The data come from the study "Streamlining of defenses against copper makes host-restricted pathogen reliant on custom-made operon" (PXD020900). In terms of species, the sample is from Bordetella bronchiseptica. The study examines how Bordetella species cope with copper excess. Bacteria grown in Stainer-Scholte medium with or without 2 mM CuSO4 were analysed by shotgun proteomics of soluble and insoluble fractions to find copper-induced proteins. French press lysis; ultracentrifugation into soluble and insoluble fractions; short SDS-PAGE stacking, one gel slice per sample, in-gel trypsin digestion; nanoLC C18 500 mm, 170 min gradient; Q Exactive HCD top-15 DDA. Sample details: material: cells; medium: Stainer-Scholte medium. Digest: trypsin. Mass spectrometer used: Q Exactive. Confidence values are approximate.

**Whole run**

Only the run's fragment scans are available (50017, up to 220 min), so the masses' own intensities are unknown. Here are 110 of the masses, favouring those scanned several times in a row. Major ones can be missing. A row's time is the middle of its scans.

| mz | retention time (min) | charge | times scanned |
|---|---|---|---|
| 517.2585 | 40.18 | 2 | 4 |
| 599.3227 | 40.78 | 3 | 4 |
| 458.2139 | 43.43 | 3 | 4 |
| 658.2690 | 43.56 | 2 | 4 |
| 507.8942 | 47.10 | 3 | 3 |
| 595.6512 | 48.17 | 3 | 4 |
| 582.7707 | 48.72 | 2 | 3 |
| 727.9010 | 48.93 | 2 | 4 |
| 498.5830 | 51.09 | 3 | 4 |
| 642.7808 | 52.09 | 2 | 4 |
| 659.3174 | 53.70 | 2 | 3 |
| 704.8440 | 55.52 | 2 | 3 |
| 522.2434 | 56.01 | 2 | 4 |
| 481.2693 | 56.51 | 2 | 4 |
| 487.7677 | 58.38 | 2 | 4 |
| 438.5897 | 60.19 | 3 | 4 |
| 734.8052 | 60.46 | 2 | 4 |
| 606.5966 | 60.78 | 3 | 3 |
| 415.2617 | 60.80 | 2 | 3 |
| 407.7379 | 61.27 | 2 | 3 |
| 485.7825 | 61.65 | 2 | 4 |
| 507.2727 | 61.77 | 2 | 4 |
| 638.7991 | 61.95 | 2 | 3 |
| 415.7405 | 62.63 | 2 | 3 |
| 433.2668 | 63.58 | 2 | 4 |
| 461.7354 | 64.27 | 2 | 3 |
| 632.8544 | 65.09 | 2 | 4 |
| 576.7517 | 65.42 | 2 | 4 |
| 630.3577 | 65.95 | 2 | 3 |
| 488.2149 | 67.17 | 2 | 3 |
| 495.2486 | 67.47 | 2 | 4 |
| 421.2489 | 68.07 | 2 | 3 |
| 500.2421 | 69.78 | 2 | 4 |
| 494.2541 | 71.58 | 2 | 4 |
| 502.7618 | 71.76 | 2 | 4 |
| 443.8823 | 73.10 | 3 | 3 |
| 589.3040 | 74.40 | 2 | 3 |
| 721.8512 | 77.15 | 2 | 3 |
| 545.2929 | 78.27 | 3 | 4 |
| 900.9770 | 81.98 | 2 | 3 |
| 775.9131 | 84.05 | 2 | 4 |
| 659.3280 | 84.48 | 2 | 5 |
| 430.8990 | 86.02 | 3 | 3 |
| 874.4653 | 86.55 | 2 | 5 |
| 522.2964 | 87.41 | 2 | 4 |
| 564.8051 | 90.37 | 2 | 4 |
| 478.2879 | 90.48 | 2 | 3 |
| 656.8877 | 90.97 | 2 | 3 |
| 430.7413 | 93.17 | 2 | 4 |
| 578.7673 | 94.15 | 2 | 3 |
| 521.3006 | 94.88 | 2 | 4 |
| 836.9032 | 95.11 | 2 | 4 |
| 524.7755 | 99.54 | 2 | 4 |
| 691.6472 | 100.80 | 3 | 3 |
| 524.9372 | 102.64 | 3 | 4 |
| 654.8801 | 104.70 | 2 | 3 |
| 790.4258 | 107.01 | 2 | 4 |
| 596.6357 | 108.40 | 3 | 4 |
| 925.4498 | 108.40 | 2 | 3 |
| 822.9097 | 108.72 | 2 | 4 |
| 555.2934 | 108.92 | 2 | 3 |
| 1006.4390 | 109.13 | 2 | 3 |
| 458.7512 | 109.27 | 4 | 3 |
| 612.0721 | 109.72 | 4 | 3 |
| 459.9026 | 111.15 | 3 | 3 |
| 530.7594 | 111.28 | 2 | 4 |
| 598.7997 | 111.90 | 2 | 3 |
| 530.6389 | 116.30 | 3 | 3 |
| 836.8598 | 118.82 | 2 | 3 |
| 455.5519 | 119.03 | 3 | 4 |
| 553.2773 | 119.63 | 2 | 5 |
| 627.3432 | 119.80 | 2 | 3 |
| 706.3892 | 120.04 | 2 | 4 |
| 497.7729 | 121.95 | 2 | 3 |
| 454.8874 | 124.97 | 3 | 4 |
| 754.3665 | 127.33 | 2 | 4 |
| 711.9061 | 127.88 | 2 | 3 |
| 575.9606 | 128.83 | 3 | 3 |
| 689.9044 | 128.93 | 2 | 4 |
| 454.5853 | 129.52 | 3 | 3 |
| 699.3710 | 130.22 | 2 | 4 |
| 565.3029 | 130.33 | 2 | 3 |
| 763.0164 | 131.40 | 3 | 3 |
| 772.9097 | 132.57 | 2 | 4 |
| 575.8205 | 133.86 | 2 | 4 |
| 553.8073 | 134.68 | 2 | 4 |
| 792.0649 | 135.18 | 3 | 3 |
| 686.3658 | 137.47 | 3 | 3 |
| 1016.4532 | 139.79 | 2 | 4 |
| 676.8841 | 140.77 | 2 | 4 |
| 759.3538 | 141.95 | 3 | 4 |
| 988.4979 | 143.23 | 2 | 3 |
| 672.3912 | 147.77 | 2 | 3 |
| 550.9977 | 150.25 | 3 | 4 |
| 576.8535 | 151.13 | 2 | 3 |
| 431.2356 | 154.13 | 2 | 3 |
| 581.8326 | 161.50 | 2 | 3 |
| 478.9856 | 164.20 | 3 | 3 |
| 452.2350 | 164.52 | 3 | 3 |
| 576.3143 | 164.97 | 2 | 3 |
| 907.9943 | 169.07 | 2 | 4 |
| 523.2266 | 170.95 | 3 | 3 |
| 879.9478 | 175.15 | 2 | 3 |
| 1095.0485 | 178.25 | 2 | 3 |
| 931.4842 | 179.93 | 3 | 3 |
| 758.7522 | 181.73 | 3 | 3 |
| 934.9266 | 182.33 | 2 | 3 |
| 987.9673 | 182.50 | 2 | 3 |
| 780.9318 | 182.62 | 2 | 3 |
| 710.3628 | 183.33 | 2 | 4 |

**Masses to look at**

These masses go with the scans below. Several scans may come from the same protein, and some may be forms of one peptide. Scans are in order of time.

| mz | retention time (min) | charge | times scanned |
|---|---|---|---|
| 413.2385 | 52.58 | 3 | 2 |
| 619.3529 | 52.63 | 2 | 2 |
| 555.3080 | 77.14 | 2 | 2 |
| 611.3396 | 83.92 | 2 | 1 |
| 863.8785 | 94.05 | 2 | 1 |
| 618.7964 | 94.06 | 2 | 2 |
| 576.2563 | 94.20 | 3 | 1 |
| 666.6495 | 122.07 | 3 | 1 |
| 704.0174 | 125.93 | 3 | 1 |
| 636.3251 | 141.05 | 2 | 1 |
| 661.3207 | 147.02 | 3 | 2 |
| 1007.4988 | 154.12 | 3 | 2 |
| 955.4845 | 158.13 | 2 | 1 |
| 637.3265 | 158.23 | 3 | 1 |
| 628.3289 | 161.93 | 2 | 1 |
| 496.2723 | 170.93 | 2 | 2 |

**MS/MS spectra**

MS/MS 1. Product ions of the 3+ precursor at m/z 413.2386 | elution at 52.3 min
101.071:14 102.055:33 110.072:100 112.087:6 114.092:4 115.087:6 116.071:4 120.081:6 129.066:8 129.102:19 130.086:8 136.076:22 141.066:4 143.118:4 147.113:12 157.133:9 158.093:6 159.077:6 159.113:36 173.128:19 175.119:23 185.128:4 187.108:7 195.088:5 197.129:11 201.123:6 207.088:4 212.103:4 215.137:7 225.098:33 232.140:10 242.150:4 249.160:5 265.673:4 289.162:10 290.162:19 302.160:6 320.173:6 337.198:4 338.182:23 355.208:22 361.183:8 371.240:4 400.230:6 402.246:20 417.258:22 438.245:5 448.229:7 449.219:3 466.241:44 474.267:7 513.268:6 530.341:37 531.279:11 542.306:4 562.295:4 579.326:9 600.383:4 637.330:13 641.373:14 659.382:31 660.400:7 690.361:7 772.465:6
Matched peaks: 110.072 [immonium H]; 466.241 [b4]; 530.341 [y4]; 225.098 [b2]; 102.055 [immonium E]; 659.382 [y5]; 338.182 [b3]; 417.258 [y3]; 173.128 [int. SL-CO]; 129.102 [y1-H2O]; 101.071 [immonium Q]; 641.373 [y5-H2O]; 147.113 [y1]; 579.326 [b5]; 130.086 [y1-NH3]; 448.229 [b4-H2O]; 690.361 [b6-H2O]; 201.123 [int. SL]; 772.465 [y6]; 320.173 [b3-H2O]; 400.230 [y3-NH3]; 112.087 [immonium R-NH3]; 438.245 [a4]; 207.088 [b2-H2O]; 542.306 [y9-NH3^2]; 265.673 [y4^2]; 562.295 [b5-NH3]; 242.150 [int. LQ]; 449.219 [b4-NH3]
Proposed peptide: HSLQIEINRK
ID confidence: confident, 99%

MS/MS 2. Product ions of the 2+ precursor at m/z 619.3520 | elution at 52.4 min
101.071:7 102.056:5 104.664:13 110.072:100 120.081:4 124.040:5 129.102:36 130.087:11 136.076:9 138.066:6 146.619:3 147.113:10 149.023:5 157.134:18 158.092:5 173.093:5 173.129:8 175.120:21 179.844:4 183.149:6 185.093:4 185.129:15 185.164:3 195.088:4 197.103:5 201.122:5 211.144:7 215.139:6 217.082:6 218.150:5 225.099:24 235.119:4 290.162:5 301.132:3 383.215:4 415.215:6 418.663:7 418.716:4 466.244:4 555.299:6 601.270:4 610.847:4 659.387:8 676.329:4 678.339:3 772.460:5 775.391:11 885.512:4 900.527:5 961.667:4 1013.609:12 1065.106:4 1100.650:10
The same neutral mass as scan 1, in a different charge state and at about the same time. Recurring here: scan 1's b2, b4, y1, y5 and y6.
Matched peaks: 110.072 [immonium H]; 129.102 [y1-H2O]; 225.099 [b2]; 1013.609 [y8]; 130.087 [y1-NH3]; 1100.650 [y9]; 147.113 [y1]; 173.129 [int. SL-CO]; 659.387 [y5]; 101.071 [immonium Q]; 900.527 [y7]; 772.460 [y6]; 290.162 [b5^2]; 102.056 [immonium E]; 201.122 [int. SL]; 197.103 [a2]; 466.244 [b4]; 610.847 [parent-NH3^2]
Proposed peptide: HSLQIEINRK
ID confidence: confident, 99%

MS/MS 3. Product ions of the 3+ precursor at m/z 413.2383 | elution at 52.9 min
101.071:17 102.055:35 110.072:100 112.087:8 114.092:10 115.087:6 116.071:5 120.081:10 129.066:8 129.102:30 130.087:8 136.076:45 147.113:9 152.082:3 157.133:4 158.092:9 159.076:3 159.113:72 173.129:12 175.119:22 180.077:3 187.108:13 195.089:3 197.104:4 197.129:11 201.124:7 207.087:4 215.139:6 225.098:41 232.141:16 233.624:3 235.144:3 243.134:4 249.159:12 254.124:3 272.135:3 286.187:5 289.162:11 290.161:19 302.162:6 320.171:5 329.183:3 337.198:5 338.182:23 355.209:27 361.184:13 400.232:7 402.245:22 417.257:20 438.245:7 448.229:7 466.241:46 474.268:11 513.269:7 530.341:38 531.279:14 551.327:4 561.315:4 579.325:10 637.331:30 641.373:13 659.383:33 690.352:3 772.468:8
Same precursor as scan 1. The peaks in common include that scan's b3, b4, b5, y1, y3, y4, y5 and y6.
Matched peaks: 110.072 [immonium H]; 466.241 [b4]; 225.098 [b2]; 530.341 [y4]; 102.055 [immonium E]; 659.383 [y5]; 129.102 [y1-H2O]; 338.182 [b3]; 417.257 [y3]; 101.071 [immonium Q]; 641.373 [y5-H2O]; 173.129 [int. SL-CO]; 579.325 [b5]; 147.113 [y1]; 130.087 [y1-NH3]; 112.087 [immonium R-NH3]; 772.468 [y6]; 400.232 [y3-NH3]; 438.245 [a4]; 448.229 [b4-H2O]; 201.124 [int. SL]; 215.139 [int. IE-CO]; 286.187 [y2-NH3]; 320.171 [b3-H2O]; 207.087 [b2-H2O]; 561.315 [b5-H2O]; 197.104 [a2]; 551.327 [a5]; 243.134 [int. IE]; 329.183 [int. SLQ]; 690.352 [b6-H2O]; 233.624 [b4^2]
Proposed peptide: HSLQIEINRK
ID confidence: confident, 99%

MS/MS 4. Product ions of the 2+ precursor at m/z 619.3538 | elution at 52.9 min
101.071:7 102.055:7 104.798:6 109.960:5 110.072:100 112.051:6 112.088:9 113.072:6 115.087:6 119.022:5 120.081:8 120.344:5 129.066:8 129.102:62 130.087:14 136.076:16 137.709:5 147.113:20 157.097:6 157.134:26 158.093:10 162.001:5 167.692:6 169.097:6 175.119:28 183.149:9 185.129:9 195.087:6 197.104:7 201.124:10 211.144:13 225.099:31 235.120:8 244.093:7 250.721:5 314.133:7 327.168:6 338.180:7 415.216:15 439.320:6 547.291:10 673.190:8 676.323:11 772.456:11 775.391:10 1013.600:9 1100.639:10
The same neutral mass as scan 3, in a different charge state and at about the same time. Recurring here: scan 3's b2, b3, y1 and y6.
Matched peaks: 110.072 [immonium H]; 129.102 [y1-H2O]; 225.099 [b2]; 147.113 [y1]; 130.087 [y1-NH3]; 772.456 [y6]; 1100.639 [y9]; 112.088 [immonium R-NH3]; 1013.600 [y8]; 197.104 [a2]; 102.055 [immonium E]; 338.180 [b3]; 101.071 [immonium Q]
Proposed peptide: HSLQIEINRK
ID confidence: confident, 99%

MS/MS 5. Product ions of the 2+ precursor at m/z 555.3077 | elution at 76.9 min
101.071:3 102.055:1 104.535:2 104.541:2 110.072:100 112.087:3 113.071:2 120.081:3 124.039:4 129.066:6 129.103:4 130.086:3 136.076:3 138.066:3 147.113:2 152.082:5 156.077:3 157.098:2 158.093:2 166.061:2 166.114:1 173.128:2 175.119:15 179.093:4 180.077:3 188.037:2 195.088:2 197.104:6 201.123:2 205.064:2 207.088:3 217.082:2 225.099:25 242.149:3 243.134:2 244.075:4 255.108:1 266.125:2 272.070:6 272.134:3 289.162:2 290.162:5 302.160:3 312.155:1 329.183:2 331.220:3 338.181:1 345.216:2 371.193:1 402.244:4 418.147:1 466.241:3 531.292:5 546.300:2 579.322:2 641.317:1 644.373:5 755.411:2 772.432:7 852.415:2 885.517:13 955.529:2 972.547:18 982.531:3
Relative to scan 2, this peptide measures about 128.09 Da lighter. Recurring here: scan 2's b2 and b4. Shifted by that mass: that scan's y5 to 531.292 (y4 here), y6 to 644.373 (y5 here), y7 to 772.432 (y6 here), y8 to 885.517 (y7 here), y9 to 972.547 (y8 here).
Matched peaks: 110.072 [immonium H]; 225.099 [b2]; 972.547 [y8]; 175.119 [y1]; 885.517 [y7]; 772.432 [y6]; 197.104 [a2]; 644.373 [y5]; 531.292 [y4]; 402.244 [y3]; 207.088 [b2-H2O]; 242.149 [int. LQ]; 272.134 [y2-NH3]; 101.071 [immonium Q]; 112.087 [immonium R-NH3]; 466.241 [b4]; 289.162 [y2]; 755.411 [y6-NH3]; 173.128 [int. SL-CO]; 546.300 [parent-H2O^2]; 329.183 [int. SLQ]; 579.322 [b5]; 243.134 [int. IE]; 201.123 [int. SL]; 955.529 [y8-NH3]; 158.093 [y1-NH3]; 102.055 [immonium E]; 338.181 [b3]; 371.193 [int. QIE]
Proposed peptide: HSLQIEINR
ID confidence: confident, 99%

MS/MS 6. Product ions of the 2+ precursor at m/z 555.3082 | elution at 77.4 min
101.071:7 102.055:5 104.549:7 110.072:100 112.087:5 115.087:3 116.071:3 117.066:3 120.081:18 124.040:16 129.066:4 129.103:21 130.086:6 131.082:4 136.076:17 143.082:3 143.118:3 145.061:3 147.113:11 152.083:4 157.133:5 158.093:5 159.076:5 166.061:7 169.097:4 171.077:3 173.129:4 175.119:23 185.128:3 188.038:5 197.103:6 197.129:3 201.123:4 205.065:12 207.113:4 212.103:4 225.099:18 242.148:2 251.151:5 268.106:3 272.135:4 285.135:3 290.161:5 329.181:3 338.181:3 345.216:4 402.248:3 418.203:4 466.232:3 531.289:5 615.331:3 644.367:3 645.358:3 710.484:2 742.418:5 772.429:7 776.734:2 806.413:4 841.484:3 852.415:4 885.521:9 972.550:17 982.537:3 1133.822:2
Same precursor as scan 5. Recurring here: scan 5's b4, y1, y3, y4, y5, y6, y7 and y8.
Matched peaks: 110.072 [immonium H]; 175.119 [y1]; 225.099 [b2]; 972.550 [y8]; 885.521 [y7]; 101.071 [immonium Q]; 772.429 [y6]; 197.103 [a2]; 102.055 [immonium E]; 290.161 [b5^2]; 531.289 [y4]; 112.087 [immonium R-NH3]; 158.093 [y1-NH3]; 201.123 [int. SL]; 173.129 [int. SL-CO]; 272.135 [y2-NH3]; 644.367 [y5]; 466.232 [b4]; 329.181 [int. SLQ]; 338.181 [b3]; 402.248 [y3]; 242.148 [int. LQ]
Proposed peptide: HSLQIEINR
ID confidence: confident, 99%

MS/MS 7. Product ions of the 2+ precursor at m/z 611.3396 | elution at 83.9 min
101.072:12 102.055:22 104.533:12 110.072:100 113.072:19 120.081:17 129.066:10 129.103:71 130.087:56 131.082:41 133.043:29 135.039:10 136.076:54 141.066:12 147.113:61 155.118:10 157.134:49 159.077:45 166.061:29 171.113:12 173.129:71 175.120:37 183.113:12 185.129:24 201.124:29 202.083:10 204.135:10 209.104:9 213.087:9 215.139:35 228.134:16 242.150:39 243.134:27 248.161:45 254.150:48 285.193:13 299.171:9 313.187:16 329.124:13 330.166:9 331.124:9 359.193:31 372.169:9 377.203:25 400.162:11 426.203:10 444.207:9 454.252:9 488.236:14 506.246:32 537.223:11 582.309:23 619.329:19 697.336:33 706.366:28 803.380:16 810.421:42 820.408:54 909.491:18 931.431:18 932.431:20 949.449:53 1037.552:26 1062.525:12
Matched peaks: 110.072 [immonium H]; 157.134 [a2]; 810.421 [y7]; 242.150 [b3]; 175.120 [y1]; 697.336 [y6]; 1037.552 [y10]; 185.129 [b2]; 582.309 [y5]; 909.491 [y8]; 228.134 [int. GAV]; 313.187 [b4]; 285.193 [a4]; 101.072 [immonium Q]; 454.252 [y4]
Proposed peptide: ALGAVLDQAHAR
ID confidence: confident, 99%

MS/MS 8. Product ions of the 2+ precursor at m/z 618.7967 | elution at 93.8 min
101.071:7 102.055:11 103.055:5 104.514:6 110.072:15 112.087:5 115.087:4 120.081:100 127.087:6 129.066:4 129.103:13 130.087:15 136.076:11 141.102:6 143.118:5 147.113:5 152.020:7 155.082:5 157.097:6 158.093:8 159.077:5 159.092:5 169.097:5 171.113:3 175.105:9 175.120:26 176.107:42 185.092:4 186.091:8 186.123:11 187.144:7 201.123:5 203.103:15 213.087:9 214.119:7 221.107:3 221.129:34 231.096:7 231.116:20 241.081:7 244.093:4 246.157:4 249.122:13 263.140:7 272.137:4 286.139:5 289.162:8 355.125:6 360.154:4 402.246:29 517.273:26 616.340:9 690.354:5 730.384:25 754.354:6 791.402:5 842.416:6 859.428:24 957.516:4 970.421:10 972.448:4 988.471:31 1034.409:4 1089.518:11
Matched peaks: 120.081 [immonium F]; 221.129 [a2]; 988.471 [y8]; 402.246 [y3]; 175.120 [y1]; 517.273 [y4]; 730.384 [y6]; 859.428 [y7]; 231.116 [b2-H2O]; 203.103 [int. TE-CO]; 249.122 [b2]; 186.123 [int. NV-CO]; 1089.518 [y9]; 102.055 [immonium E]; 616.340 [y5]; 213.087 [int. TE-H2O]; 158.093 [y1-NH3]; 289.162 [y2]; 231.096 [int. TE]; 214.119 [int. NV]; 112.087 [immonium R-NH3]; 272.137 [y2-NH3]; 360.154 [b3-H2O]; 244.093 [int. EN]
Proposed peptide: FTEENVDLNR
ID confidence: confident, 99%

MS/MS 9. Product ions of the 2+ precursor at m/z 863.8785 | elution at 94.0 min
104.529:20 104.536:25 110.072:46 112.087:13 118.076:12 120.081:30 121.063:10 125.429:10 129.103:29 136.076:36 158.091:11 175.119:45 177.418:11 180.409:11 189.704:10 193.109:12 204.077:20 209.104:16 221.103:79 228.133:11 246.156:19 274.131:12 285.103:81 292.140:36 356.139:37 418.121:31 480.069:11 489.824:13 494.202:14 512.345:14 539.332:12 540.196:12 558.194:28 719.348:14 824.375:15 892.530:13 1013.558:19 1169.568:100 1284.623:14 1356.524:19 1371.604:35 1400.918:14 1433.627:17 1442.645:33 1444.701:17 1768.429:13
Matched peaks: 1169.568 [y10]; 285.103 [b2]; 221.103 [b2-CH4SO]; 110.072 [immonium H]; 175.119 [y1]; 356.139 [b3]; 136.076 [immonium Y]; 292.140 [b3-CH4SO]; 1371.604 [y12]; 1442.645 [y13]; 120.081 [immonium F]; 558.194 [b5]; 246.156 [y2]; 209.104 [int. HA]; 494.202 [b5-CH4SO]; 112.087 [immonium R-NH3]; 540.196 [b5-H2O]; 158.091 [y1-NH3]
Proposed peptide: M[+15.9949]HASDPFSETYAQAR
ID confidence: probable, 90%

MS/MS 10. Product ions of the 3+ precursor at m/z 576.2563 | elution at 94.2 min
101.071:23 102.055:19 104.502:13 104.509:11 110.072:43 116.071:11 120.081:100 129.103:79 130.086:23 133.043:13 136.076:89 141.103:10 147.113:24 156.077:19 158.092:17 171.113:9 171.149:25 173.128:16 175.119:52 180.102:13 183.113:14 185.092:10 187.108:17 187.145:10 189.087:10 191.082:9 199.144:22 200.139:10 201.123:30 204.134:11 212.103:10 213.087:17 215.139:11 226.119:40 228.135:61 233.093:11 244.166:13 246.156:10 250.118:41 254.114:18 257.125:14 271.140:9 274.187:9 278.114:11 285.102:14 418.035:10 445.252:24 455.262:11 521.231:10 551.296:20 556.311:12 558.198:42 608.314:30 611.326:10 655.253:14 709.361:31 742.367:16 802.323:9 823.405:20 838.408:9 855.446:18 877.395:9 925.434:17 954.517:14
Same neutral mass as scan 9, at another charge and at about the same time. Shared peaks include that scan's b2, b5, y1 and y2.
Matched peaks: 120.081 [immonium F]; 136.076 [immonium Y]; 175.119 [y1]; 110.072 [immonium H]; 558.198 [b5]; 709.361 [y6]; 608.314 [y5]; 445.252 [y4]; 101.071 [immonium Q]; 102.055 [immonium E]; 925.434 [y8]; 213.087 [b4-H2O^2]; 158.092 [y1-NH3]; 285.102 [b2]; 655.253 [b6]; 246.156 [y2]; 802.323 [b7]; 271.140 [int. AQA]; 838.408 [y7]
Proposed peptide: M[+15.9949]HASDPFSETYAQAR
ID confidence: confident, 99%

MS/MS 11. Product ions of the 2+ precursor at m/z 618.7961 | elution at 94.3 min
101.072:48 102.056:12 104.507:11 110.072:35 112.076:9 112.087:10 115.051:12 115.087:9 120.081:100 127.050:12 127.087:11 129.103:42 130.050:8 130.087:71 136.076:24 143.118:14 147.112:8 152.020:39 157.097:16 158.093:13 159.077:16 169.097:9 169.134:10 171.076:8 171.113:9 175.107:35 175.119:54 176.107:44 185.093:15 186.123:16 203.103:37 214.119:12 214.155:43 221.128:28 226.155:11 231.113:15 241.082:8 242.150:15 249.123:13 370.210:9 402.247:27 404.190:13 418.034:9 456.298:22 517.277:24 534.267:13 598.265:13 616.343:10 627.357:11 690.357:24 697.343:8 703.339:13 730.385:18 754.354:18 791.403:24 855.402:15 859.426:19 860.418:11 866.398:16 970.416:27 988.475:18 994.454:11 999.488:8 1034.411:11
The same precursor as scan 8. The peaks in common include that scan's b2, y1, y3, y4, y5, y6, y7 and y8.
Matched peaks: 120.081 [immonium F]; 175.119 [y1]; 221.128 [a2]; 402.247 [y3]; 517.277 [y4]; 859.426 [y7]; 988.475 [y8]; 730.385 [y6]; 231.113 [b2-H2O]; 249.123 [b2]; 158.093 [y1-NH3]; 102.056 [immonium E]; 112.087 [immonium R-NH3]; 616.343 [y5]
Proposed peptide: FTEENVDLNR
ID confidence: confident, 99%

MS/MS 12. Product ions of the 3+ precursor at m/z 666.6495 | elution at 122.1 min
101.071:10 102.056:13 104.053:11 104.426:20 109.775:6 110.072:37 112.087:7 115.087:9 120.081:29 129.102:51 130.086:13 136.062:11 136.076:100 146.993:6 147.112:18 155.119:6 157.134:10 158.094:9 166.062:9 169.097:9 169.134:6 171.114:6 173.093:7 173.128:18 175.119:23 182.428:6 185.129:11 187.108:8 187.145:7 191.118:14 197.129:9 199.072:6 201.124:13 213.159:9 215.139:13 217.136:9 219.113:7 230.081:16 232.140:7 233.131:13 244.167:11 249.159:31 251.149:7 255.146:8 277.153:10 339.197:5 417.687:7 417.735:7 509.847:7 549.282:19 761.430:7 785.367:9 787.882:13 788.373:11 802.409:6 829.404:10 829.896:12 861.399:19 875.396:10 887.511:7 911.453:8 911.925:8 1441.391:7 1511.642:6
Matched peaks: 136.076 [immonium Y]; 249.159 [a2]; 175.119 [y1]; 861.399 [y14^2]; 549.282 [y4]; 102.056 [immonium E]; 787.882 [y13^2]; 104.053 [immonium M]; 829.404 [y14-CH4SO^2]; 875.396 [y7]; 277.153 [b2]; 158.094 [y1-NH3]; 255.146 [y2-NH3]; 112.087 [immonium R-NH3]
Proposed peptide: LYM[+15.9949]DEVSLRPNDNYPR
ID confidence: probable, 90%

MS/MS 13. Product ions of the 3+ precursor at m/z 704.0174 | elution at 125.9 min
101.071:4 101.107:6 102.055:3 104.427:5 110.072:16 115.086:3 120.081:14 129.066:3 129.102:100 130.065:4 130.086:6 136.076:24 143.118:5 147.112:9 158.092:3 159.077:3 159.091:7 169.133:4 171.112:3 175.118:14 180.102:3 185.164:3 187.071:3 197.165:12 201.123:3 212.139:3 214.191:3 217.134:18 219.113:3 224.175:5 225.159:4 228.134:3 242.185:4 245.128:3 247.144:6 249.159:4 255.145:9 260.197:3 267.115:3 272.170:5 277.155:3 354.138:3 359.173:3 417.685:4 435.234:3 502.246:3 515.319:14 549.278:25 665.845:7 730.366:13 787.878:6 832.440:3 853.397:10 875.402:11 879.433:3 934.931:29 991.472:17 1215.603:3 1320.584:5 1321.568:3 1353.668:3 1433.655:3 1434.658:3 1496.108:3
Relative to scan 12, the neutral mass is about 112.10 Da heavier. The peaks in common include that scan's y1, y4, y7 and y13^2.
Matched peaks: 934.931 [y15^2]; 549.278 [y4]; 136.076 [immonium Y]; 991.472 [y16^2]; 175.118 [y1]; 730.366 [y12^2]; 875.402 [y7]; 853.397 [y14^2]; 255.145 [y2-NH3]; 665.845 [y11^2]; 101.107 [a1]; 787.878 [y13^2]; 224.175 [b2-H2O]; 272.170 [y2]; 242.185 [b2]; 225.159 [b2-NH3]; 158.092 [y1-NH3]; 879.433 [b7]; 214.191 [a2]; 435.234 [y3]; 102.055 [immonium E]
Proposed peptide: KLYMDEVSLRPNDNYPR
ID confidence: confident, 99%

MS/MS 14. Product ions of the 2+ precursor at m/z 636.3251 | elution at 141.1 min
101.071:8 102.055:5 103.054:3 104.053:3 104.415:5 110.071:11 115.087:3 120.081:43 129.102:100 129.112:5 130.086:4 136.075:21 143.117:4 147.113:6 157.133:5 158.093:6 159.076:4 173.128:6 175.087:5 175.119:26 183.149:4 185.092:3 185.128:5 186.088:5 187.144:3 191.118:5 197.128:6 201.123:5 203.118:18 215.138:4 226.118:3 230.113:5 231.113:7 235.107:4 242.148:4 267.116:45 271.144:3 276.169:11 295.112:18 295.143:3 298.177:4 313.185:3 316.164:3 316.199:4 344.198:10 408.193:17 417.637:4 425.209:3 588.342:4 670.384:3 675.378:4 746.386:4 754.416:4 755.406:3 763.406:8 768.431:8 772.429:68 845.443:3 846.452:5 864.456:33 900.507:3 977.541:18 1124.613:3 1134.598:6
Matched peaks: 267.116 [a2]; 120.081 [immonium F]; 864.456 [y7]; 175.119 [y1]; 136.075 [immonium Y]; 295.112 [b2]; 977.541 [y8]; 408.193 [b3]; 344.198 [b3-CH4SO]; 763.406 [y6]; 101.071 [immonium Q]; 231.113 [b2-CH4SO]; 158.093 [y1-NH3]; 129.112 [immonium R]; 846.452 [y7-H2O]; 298.177 [int. PLS]; 746.386 [y6-NH3]; 1124.613 [y9]; 104.053 [immonium M]; 425.209 [y3]
Proposed peptide: M[+15.9949]FITQPLSYR
ID confidence: confident, 99%

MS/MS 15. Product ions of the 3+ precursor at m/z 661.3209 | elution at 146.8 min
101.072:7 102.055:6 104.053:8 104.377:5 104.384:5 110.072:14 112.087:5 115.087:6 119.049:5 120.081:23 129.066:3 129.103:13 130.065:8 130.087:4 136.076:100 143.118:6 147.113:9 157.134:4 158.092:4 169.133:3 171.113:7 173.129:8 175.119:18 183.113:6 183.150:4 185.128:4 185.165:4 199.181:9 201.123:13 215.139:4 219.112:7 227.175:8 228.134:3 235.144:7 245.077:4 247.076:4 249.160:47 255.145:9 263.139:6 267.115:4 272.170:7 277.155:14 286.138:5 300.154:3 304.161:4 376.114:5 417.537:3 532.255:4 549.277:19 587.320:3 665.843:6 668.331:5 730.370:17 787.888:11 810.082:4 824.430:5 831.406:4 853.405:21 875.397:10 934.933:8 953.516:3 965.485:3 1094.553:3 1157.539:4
Relative to scan 12, the neutral mass is about 15.99 Da lighter. Shared peaks include that scan's b2, y1, y4, y7 and y13^2. Moved by the same mass, divided by the ion's charge: scan 12's y14^2 to 853.405.
Matched peaks: 136.076 [immonium Y]; 249.160 [a2]; 853.405 [y14^2]; 549.277 [y4]; 175.119 [y1]; 730.370 [y12^2]; 277.155 [b2]; 201.123 [int. SL]; 787.888 [y13^2]; 875.397 [y7]; 255.145 [y2-NH3]; 934.933 [y15^2]; 104.053 [immonium M]; 173.129 [int. SL-CO]; 272.170 [y2]; 102.055 [immonium E]; 665.843 [y11^2]; 183.113 [int. SL-H2O]; 112.087 [immonium R-NH3]; 158.092 [y1-NH3]; 245.077 [int. DE]; 247.076 [int. MD]; 532.255 [y4-NH3]
Proposed peptide: LYMDEVSLRPNDNYPR
ID confidence: confident, 99%

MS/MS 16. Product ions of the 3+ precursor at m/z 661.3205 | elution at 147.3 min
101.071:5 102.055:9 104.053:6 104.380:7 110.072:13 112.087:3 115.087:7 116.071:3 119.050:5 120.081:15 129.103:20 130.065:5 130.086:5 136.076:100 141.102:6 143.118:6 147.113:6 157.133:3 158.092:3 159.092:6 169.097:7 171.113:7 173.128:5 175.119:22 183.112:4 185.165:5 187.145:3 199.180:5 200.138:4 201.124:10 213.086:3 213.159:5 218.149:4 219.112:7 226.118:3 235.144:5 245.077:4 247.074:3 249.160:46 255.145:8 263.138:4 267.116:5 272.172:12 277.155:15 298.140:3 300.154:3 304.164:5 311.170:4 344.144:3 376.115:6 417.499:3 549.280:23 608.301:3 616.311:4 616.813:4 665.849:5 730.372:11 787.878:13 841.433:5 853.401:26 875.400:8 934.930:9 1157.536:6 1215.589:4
Same precursor as scan 15. Recurring here: that scan's y2, y4, y7, y11^2, y12^2, y13^2, y14^2 and y15^2.
Matched peaks: 136.076 [immonium Y]; 249.160 [a2]; 853.401 [y14^2]; 549.280 [y4]; 175.119 [y1]; 277.155 [b2]; 787.878 [y13^2]; 272.172 [y2]; 730.372 [y12^2]; 201.124 [int. SL]; 934.930 [y15^2]; 102.055 [immonium E]; 255.145 [y2-NH3]; 875.400 [y7]; 104.053 [immonium M]; 376.115 [int. MDE]; 173.128 [int. SL-CO]; 665.849 [y11^2]; 616.813 [y10^2+i]; 616.311 [y10^2]; 183.112 [int. SL-H2O]; 245.077 [int. DE]; 247.074 [int. MD]; 112.087 [immonium R-NH3]; 344.144 [int. DEV]; 158.092 [y1-NH3]
Proposed peptide: LYMDEVSLRPNDNYPR
ID confidence: confident, 99%

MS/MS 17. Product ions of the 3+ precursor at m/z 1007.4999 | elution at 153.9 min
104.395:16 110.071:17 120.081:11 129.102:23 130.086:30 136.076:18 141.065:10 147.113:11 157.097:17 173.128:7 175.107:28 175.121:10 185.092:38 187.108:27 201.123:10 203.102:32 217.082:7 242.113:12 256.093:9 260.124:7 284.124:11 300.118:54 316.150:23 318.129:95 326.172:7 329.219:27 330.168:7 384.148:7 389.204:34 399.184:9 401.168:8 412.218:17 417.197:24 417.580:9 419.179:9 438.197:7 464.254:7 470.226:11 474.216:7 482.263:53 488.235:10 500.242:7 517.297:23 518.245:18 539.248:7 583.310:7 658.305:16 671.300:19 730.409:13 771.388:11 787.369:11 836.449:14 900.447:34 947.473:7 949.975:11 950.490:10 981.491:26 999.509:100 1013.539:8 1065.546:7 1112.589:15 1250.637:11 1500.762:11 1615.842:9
Matched peaks: no ion series assigned
Proposed peptide: no confident match

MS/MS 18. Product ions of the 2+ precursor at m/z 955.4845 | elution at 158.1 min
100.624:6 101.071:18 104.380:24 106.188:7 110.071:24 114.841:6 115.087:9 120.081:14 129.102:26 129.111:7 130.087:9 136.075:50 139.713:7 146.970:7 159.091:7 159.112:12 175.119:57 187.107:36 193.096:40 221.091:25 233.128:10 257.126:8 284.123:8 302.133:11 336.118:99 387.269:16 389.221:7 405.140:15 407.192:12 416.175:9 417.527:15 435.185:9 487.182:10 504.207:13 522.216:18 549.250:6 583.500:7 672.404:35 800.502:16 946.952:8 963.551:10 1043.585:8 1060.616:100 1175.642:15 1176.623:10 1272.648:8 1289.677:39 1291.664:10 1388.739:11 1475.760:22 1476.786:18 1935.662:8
Matched peaks: 1060.616 [y9]; 336.118 [b3]; 175.119 [y1]; 136.075 [immonium Y]; 193.096 [a2]; 1289.677 [y11]; 187.107 [int. VS]; 672.404 [y6]; 221.091 [b2]; 1475.760 [y13]; 522.216 [b5]; 387.269 [y3]; 800.502 [y7]; 1175.642 [y10]; 504.207 [b5-H2O]; 407.192 [a4]; 159.112 [int. VS-CO]; 1388.739 [y12]; 302.133 [int. DVS]; 963.551 [y8]; 435.185 [b4]; 416.175 [int. SVND]; 1272.648 [y11-NH3]; 1043.585 [y9-NH3]; 284.123 [int. DVS-H2O]; 129.111 [immonium R]
Proposed peptide: GYDVSVNDPYKGVELVR
ID confidence: confident, 99%

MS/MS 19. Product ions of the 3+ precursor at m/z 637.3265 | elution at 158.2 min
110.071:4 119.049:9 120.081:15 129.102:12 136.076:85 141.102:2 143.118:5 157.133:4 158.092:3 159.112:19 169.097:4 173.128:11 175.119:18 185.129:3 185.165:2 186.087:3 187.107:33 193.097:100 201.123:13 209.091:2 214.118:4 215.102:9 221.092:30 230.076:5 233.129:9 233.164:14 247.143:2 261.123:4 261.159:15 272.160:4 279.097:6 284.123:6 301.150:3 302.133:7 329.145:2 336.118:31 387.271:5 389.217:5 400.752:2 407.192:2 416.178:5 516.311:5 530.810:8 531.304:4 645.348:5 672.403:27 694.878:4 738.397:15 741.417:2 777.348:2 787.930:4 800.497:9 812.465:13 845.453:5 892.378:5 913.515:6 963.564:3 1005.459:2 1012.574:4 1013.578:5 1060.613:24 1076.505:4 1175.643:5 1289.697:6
The same neutral mass as scan 18, at another charge and at about the same time. Recurring here: scan 18's b3, y1, y3, y6, y7, y8, y9 and y10.
Matched peaks: 193.097 [a2]; 136.076 [immonium Y]; 187.107 [int. VS]; 336.118 [b3]; 221.092 [b2]; 672.403 [y6]; 1060.613 [y9]; 159.112 [int. VS-CO]; 175.119 [y1]; 738.397 [y13^2]; 233.129 [int. PY-CO]; 215.102 [int. DV]; 800.497 [y7]; 530.810 [y9^2]; 302.133 [int. DVS]; 284.123 [int. DVS-H2O]; 279.097 [int. YD]; 416.178 [int. SVND]; 387.271 [y3]; 389.217 [int. PYK]; 1175.643 [y10]; 516.311 [y4]; 230.076 [int. ND]; 645.348 [y11^2]; 214.118 [int. VN]; 787.930 [y14^2]; 261.123 [int. PY]; 169.097 [int. VS-H2O]; 694.878 [y12^2]; 963.564 [y8]; 301.150 [int. SVN]; 158.092 [y1-NH3]; 400.752 [y7^2]; 329.145 [int. VND]
Proposed peptide: GYDVSVNDPYKGVELVR
ID confidence: confident, 99%

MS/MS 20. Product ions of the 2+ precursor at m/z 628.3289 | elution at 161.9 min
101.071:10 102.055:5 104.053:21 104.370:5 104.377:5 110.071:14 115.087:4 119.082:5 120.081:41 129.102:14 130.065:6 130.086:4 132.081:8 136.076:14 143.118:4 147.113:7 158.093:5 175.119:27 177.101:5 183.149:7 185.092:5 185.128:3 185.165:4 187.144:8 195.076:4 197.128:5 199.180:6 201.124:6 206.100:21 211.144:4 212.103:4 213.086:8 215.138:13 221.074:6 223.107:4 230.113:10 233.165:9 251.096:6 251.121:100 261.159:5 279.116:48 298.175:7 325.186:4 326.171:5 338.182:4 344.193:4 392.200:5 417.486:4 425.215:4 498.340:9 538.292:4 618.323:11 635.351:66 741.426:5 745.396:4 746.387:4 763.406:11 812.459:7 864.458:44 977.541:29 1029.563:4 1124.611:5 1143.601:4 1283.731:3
Compared with scan 14, this peptide measures about 15.99 Da lighter. Recurring here: that scan's y1, y3, y6, y7, y8 and y9. Moved by the same mass: that scan's b2 to 279.116, b3 to 392.200.
Matched peaks: 251.121 [a2]; 635.351 [y5]; 279.116 [b2]; 864.458 [y7]; 120.081 [immonium F]; 977.541 [y8]; 175.119 [y1]; 104.053 [immonium M]; 136.076 [immonium Y]; 215.138 [int. IT]; 618.323 [y5-NH3]; 763.406 [y6]; 230.113 [int. TQ]; 101.071 [immonium Q]; 233.165 [int. FI-CO]; 187.144 [int. IT-CO]; 298.175 [int. PLS]; 183.149 [int. PL-CO]; 201.124 [int. LS]; 158.093 [y1-NH3]; 261.159 [int. FI]; 392.200 [b3]; 1124.611 [y9]; 197.128 [int. IT-H2O]; 212.103 [int. TQ-H2O]; 538.292 [y4]; 338.182 [y2]; 425.215 [y3]; 746.387 [y6-NH3]; 211.144 [int. PL]; 745.396 [y6-H2O]
Proposed peptide: MFITQPLSYR
ID confidence: confident, 99%

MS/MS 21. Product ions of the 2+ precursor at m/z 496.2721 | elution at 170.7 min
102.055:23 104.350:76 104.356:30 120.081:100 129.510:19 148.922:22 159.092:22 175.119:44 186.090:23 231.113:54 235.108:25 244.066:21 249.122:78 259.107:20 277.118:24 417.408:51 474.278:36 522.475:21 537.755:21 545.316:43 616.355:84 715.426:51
Matched peaks: 120.081 [immonium F]; 616.355 [y5]; 249.122 [a2]; 715.426 [y6]; 175.119 [y1]; 545.316 [y4]; 474.278 [y3]; 277.118 [b2]; 102.055 [a1]; 159.092 [immonium W]; 259.107 [b2-H2O]
Proposed peptide: EFVAAWLR
ID confidence: confident, 99%

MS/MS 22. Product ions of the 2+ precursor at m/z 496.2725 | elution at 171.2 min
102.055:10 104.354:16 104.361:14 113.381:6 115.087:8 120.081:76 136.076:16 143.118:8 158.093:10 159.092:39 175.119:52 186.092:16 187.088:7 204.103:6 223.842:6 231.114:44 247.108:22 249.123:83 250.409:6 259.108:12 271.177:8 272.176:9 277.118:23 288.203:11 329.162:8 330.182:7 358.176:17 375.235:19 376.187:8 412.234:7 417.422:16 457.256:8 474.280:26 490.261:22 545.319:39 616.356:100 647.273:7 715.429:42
Same precursor as scan 21. The peaks in common include scan 21's b2, y1, y3, y4, y5 and y6.
Matched peaks: 616.356 [y5]; 249.123 [a2]; 120.081 [immonium F]; 175.119 [y1]; 715.429 [y6]; 545.319 [y4]; 159.092 [immonium W]; 474.280 [y3]; 277.118 [b2]; 358.176 [b3-H2O]; 259.108 [b2-H2O]; 288.203 [y2]; 158.093 [y1-NH3]; 102.055 [a1]; 271.177 [y2-NH3]; 329.162 [int. AAW]; 457.256 [y3-NH3]; 376.187 [b3]
Proposed peptide: EFVAAWLR
ID confidence: confident, 99%

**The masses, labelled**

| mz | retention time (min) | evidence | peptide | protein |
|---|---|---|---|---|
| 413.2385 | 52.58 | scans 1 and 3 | HSLQIEINRK | N-formylglutamate amidohydrolase (A0ABR4RFR1) |
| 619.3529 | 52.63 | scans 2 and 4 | HSLQIEINRK | N-formylglutamate amidohydrolase (A0ABR4RFR1) |
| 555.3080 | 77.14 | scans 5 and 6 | HSLQIEINR | N-formylglutamate amidohydrolase (A0ABR4RFR1) |
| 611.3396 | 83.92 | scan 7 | ALGAVLDQAHAR | N-formylglutamate amidohydrolase (A0ABR4RFR1) |
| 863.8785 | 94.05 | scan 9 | M[+15.9949]HASDPFSETYAQAR | PF10994 family protein (A0ABR4RGU2) |
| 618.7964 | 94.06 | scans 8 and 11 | FTEENVDLNR | PF10994 family protein (A0ABR4RGU2) |
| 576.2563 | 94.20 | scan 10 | M[+15.9949]HASDPFSETYAQAR | PF10994 family protein (A0ABR4RGU2) |
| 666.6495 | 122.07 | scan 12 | LYM[+15.9949]DEVSLRPNDNYPR | N-formylglutamate amidohydrolase (A0ABR4RFR1) |
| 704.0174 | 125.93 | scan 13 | KLYMDEVSLRPNDNYPR | N-formylglutamate amidohydrolase (A0ABR4RFR1) |
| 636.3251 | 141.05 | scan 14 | M[+15.9949]FITQPLSYR | N-formylglutamate amidohydrolase (A0ABR4RFR1) |
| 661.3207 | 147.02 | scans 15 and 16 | LYMDEVSLRPNDNYPR | N-formylglutamate amidohydrolase (A0ABR4RFR1) |
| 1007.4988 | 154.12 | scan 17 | unknown | - |
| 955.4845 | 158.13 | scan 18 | GYDVSVNDPYKGVELVR | N-formylglutamate amidohydrolase (A0ABR4RFR1) |
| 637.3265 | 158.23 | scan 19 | GYDVSVNDPYKGVELVR | N-formylglutamate amidohydrolase (A0ABR4RFR1) |
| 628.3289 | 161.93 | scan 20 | MFITQPLSYR | N-formylglutamate amidohydrolase (A0ABR4RFR1) |
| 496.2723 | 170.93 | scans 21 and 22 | EFVAAWLR | N-formylglutamate amidohydrolase (A0ABR4RFR1) |

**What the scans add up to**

- Scans 1, 2, 3, 4, 5, 6, 7, 12, 13, 14, 15, 16, 18, 19, 20, 21 and 22: 8 peptides of N-formylglutamate amidohydrolase (L490_1739, A0ABR4RFR1). These scans cover residues 1-10, 151-162, 209-216, 219-235 and 245-270 of its 291 residues.
- Scans 8, 9, 10 and 11: 2 peptides of PF10994 family protein (L490_0927, A0ABR4RGU2). These scans cover residues 1-15 and 114-123 of its 363 residues.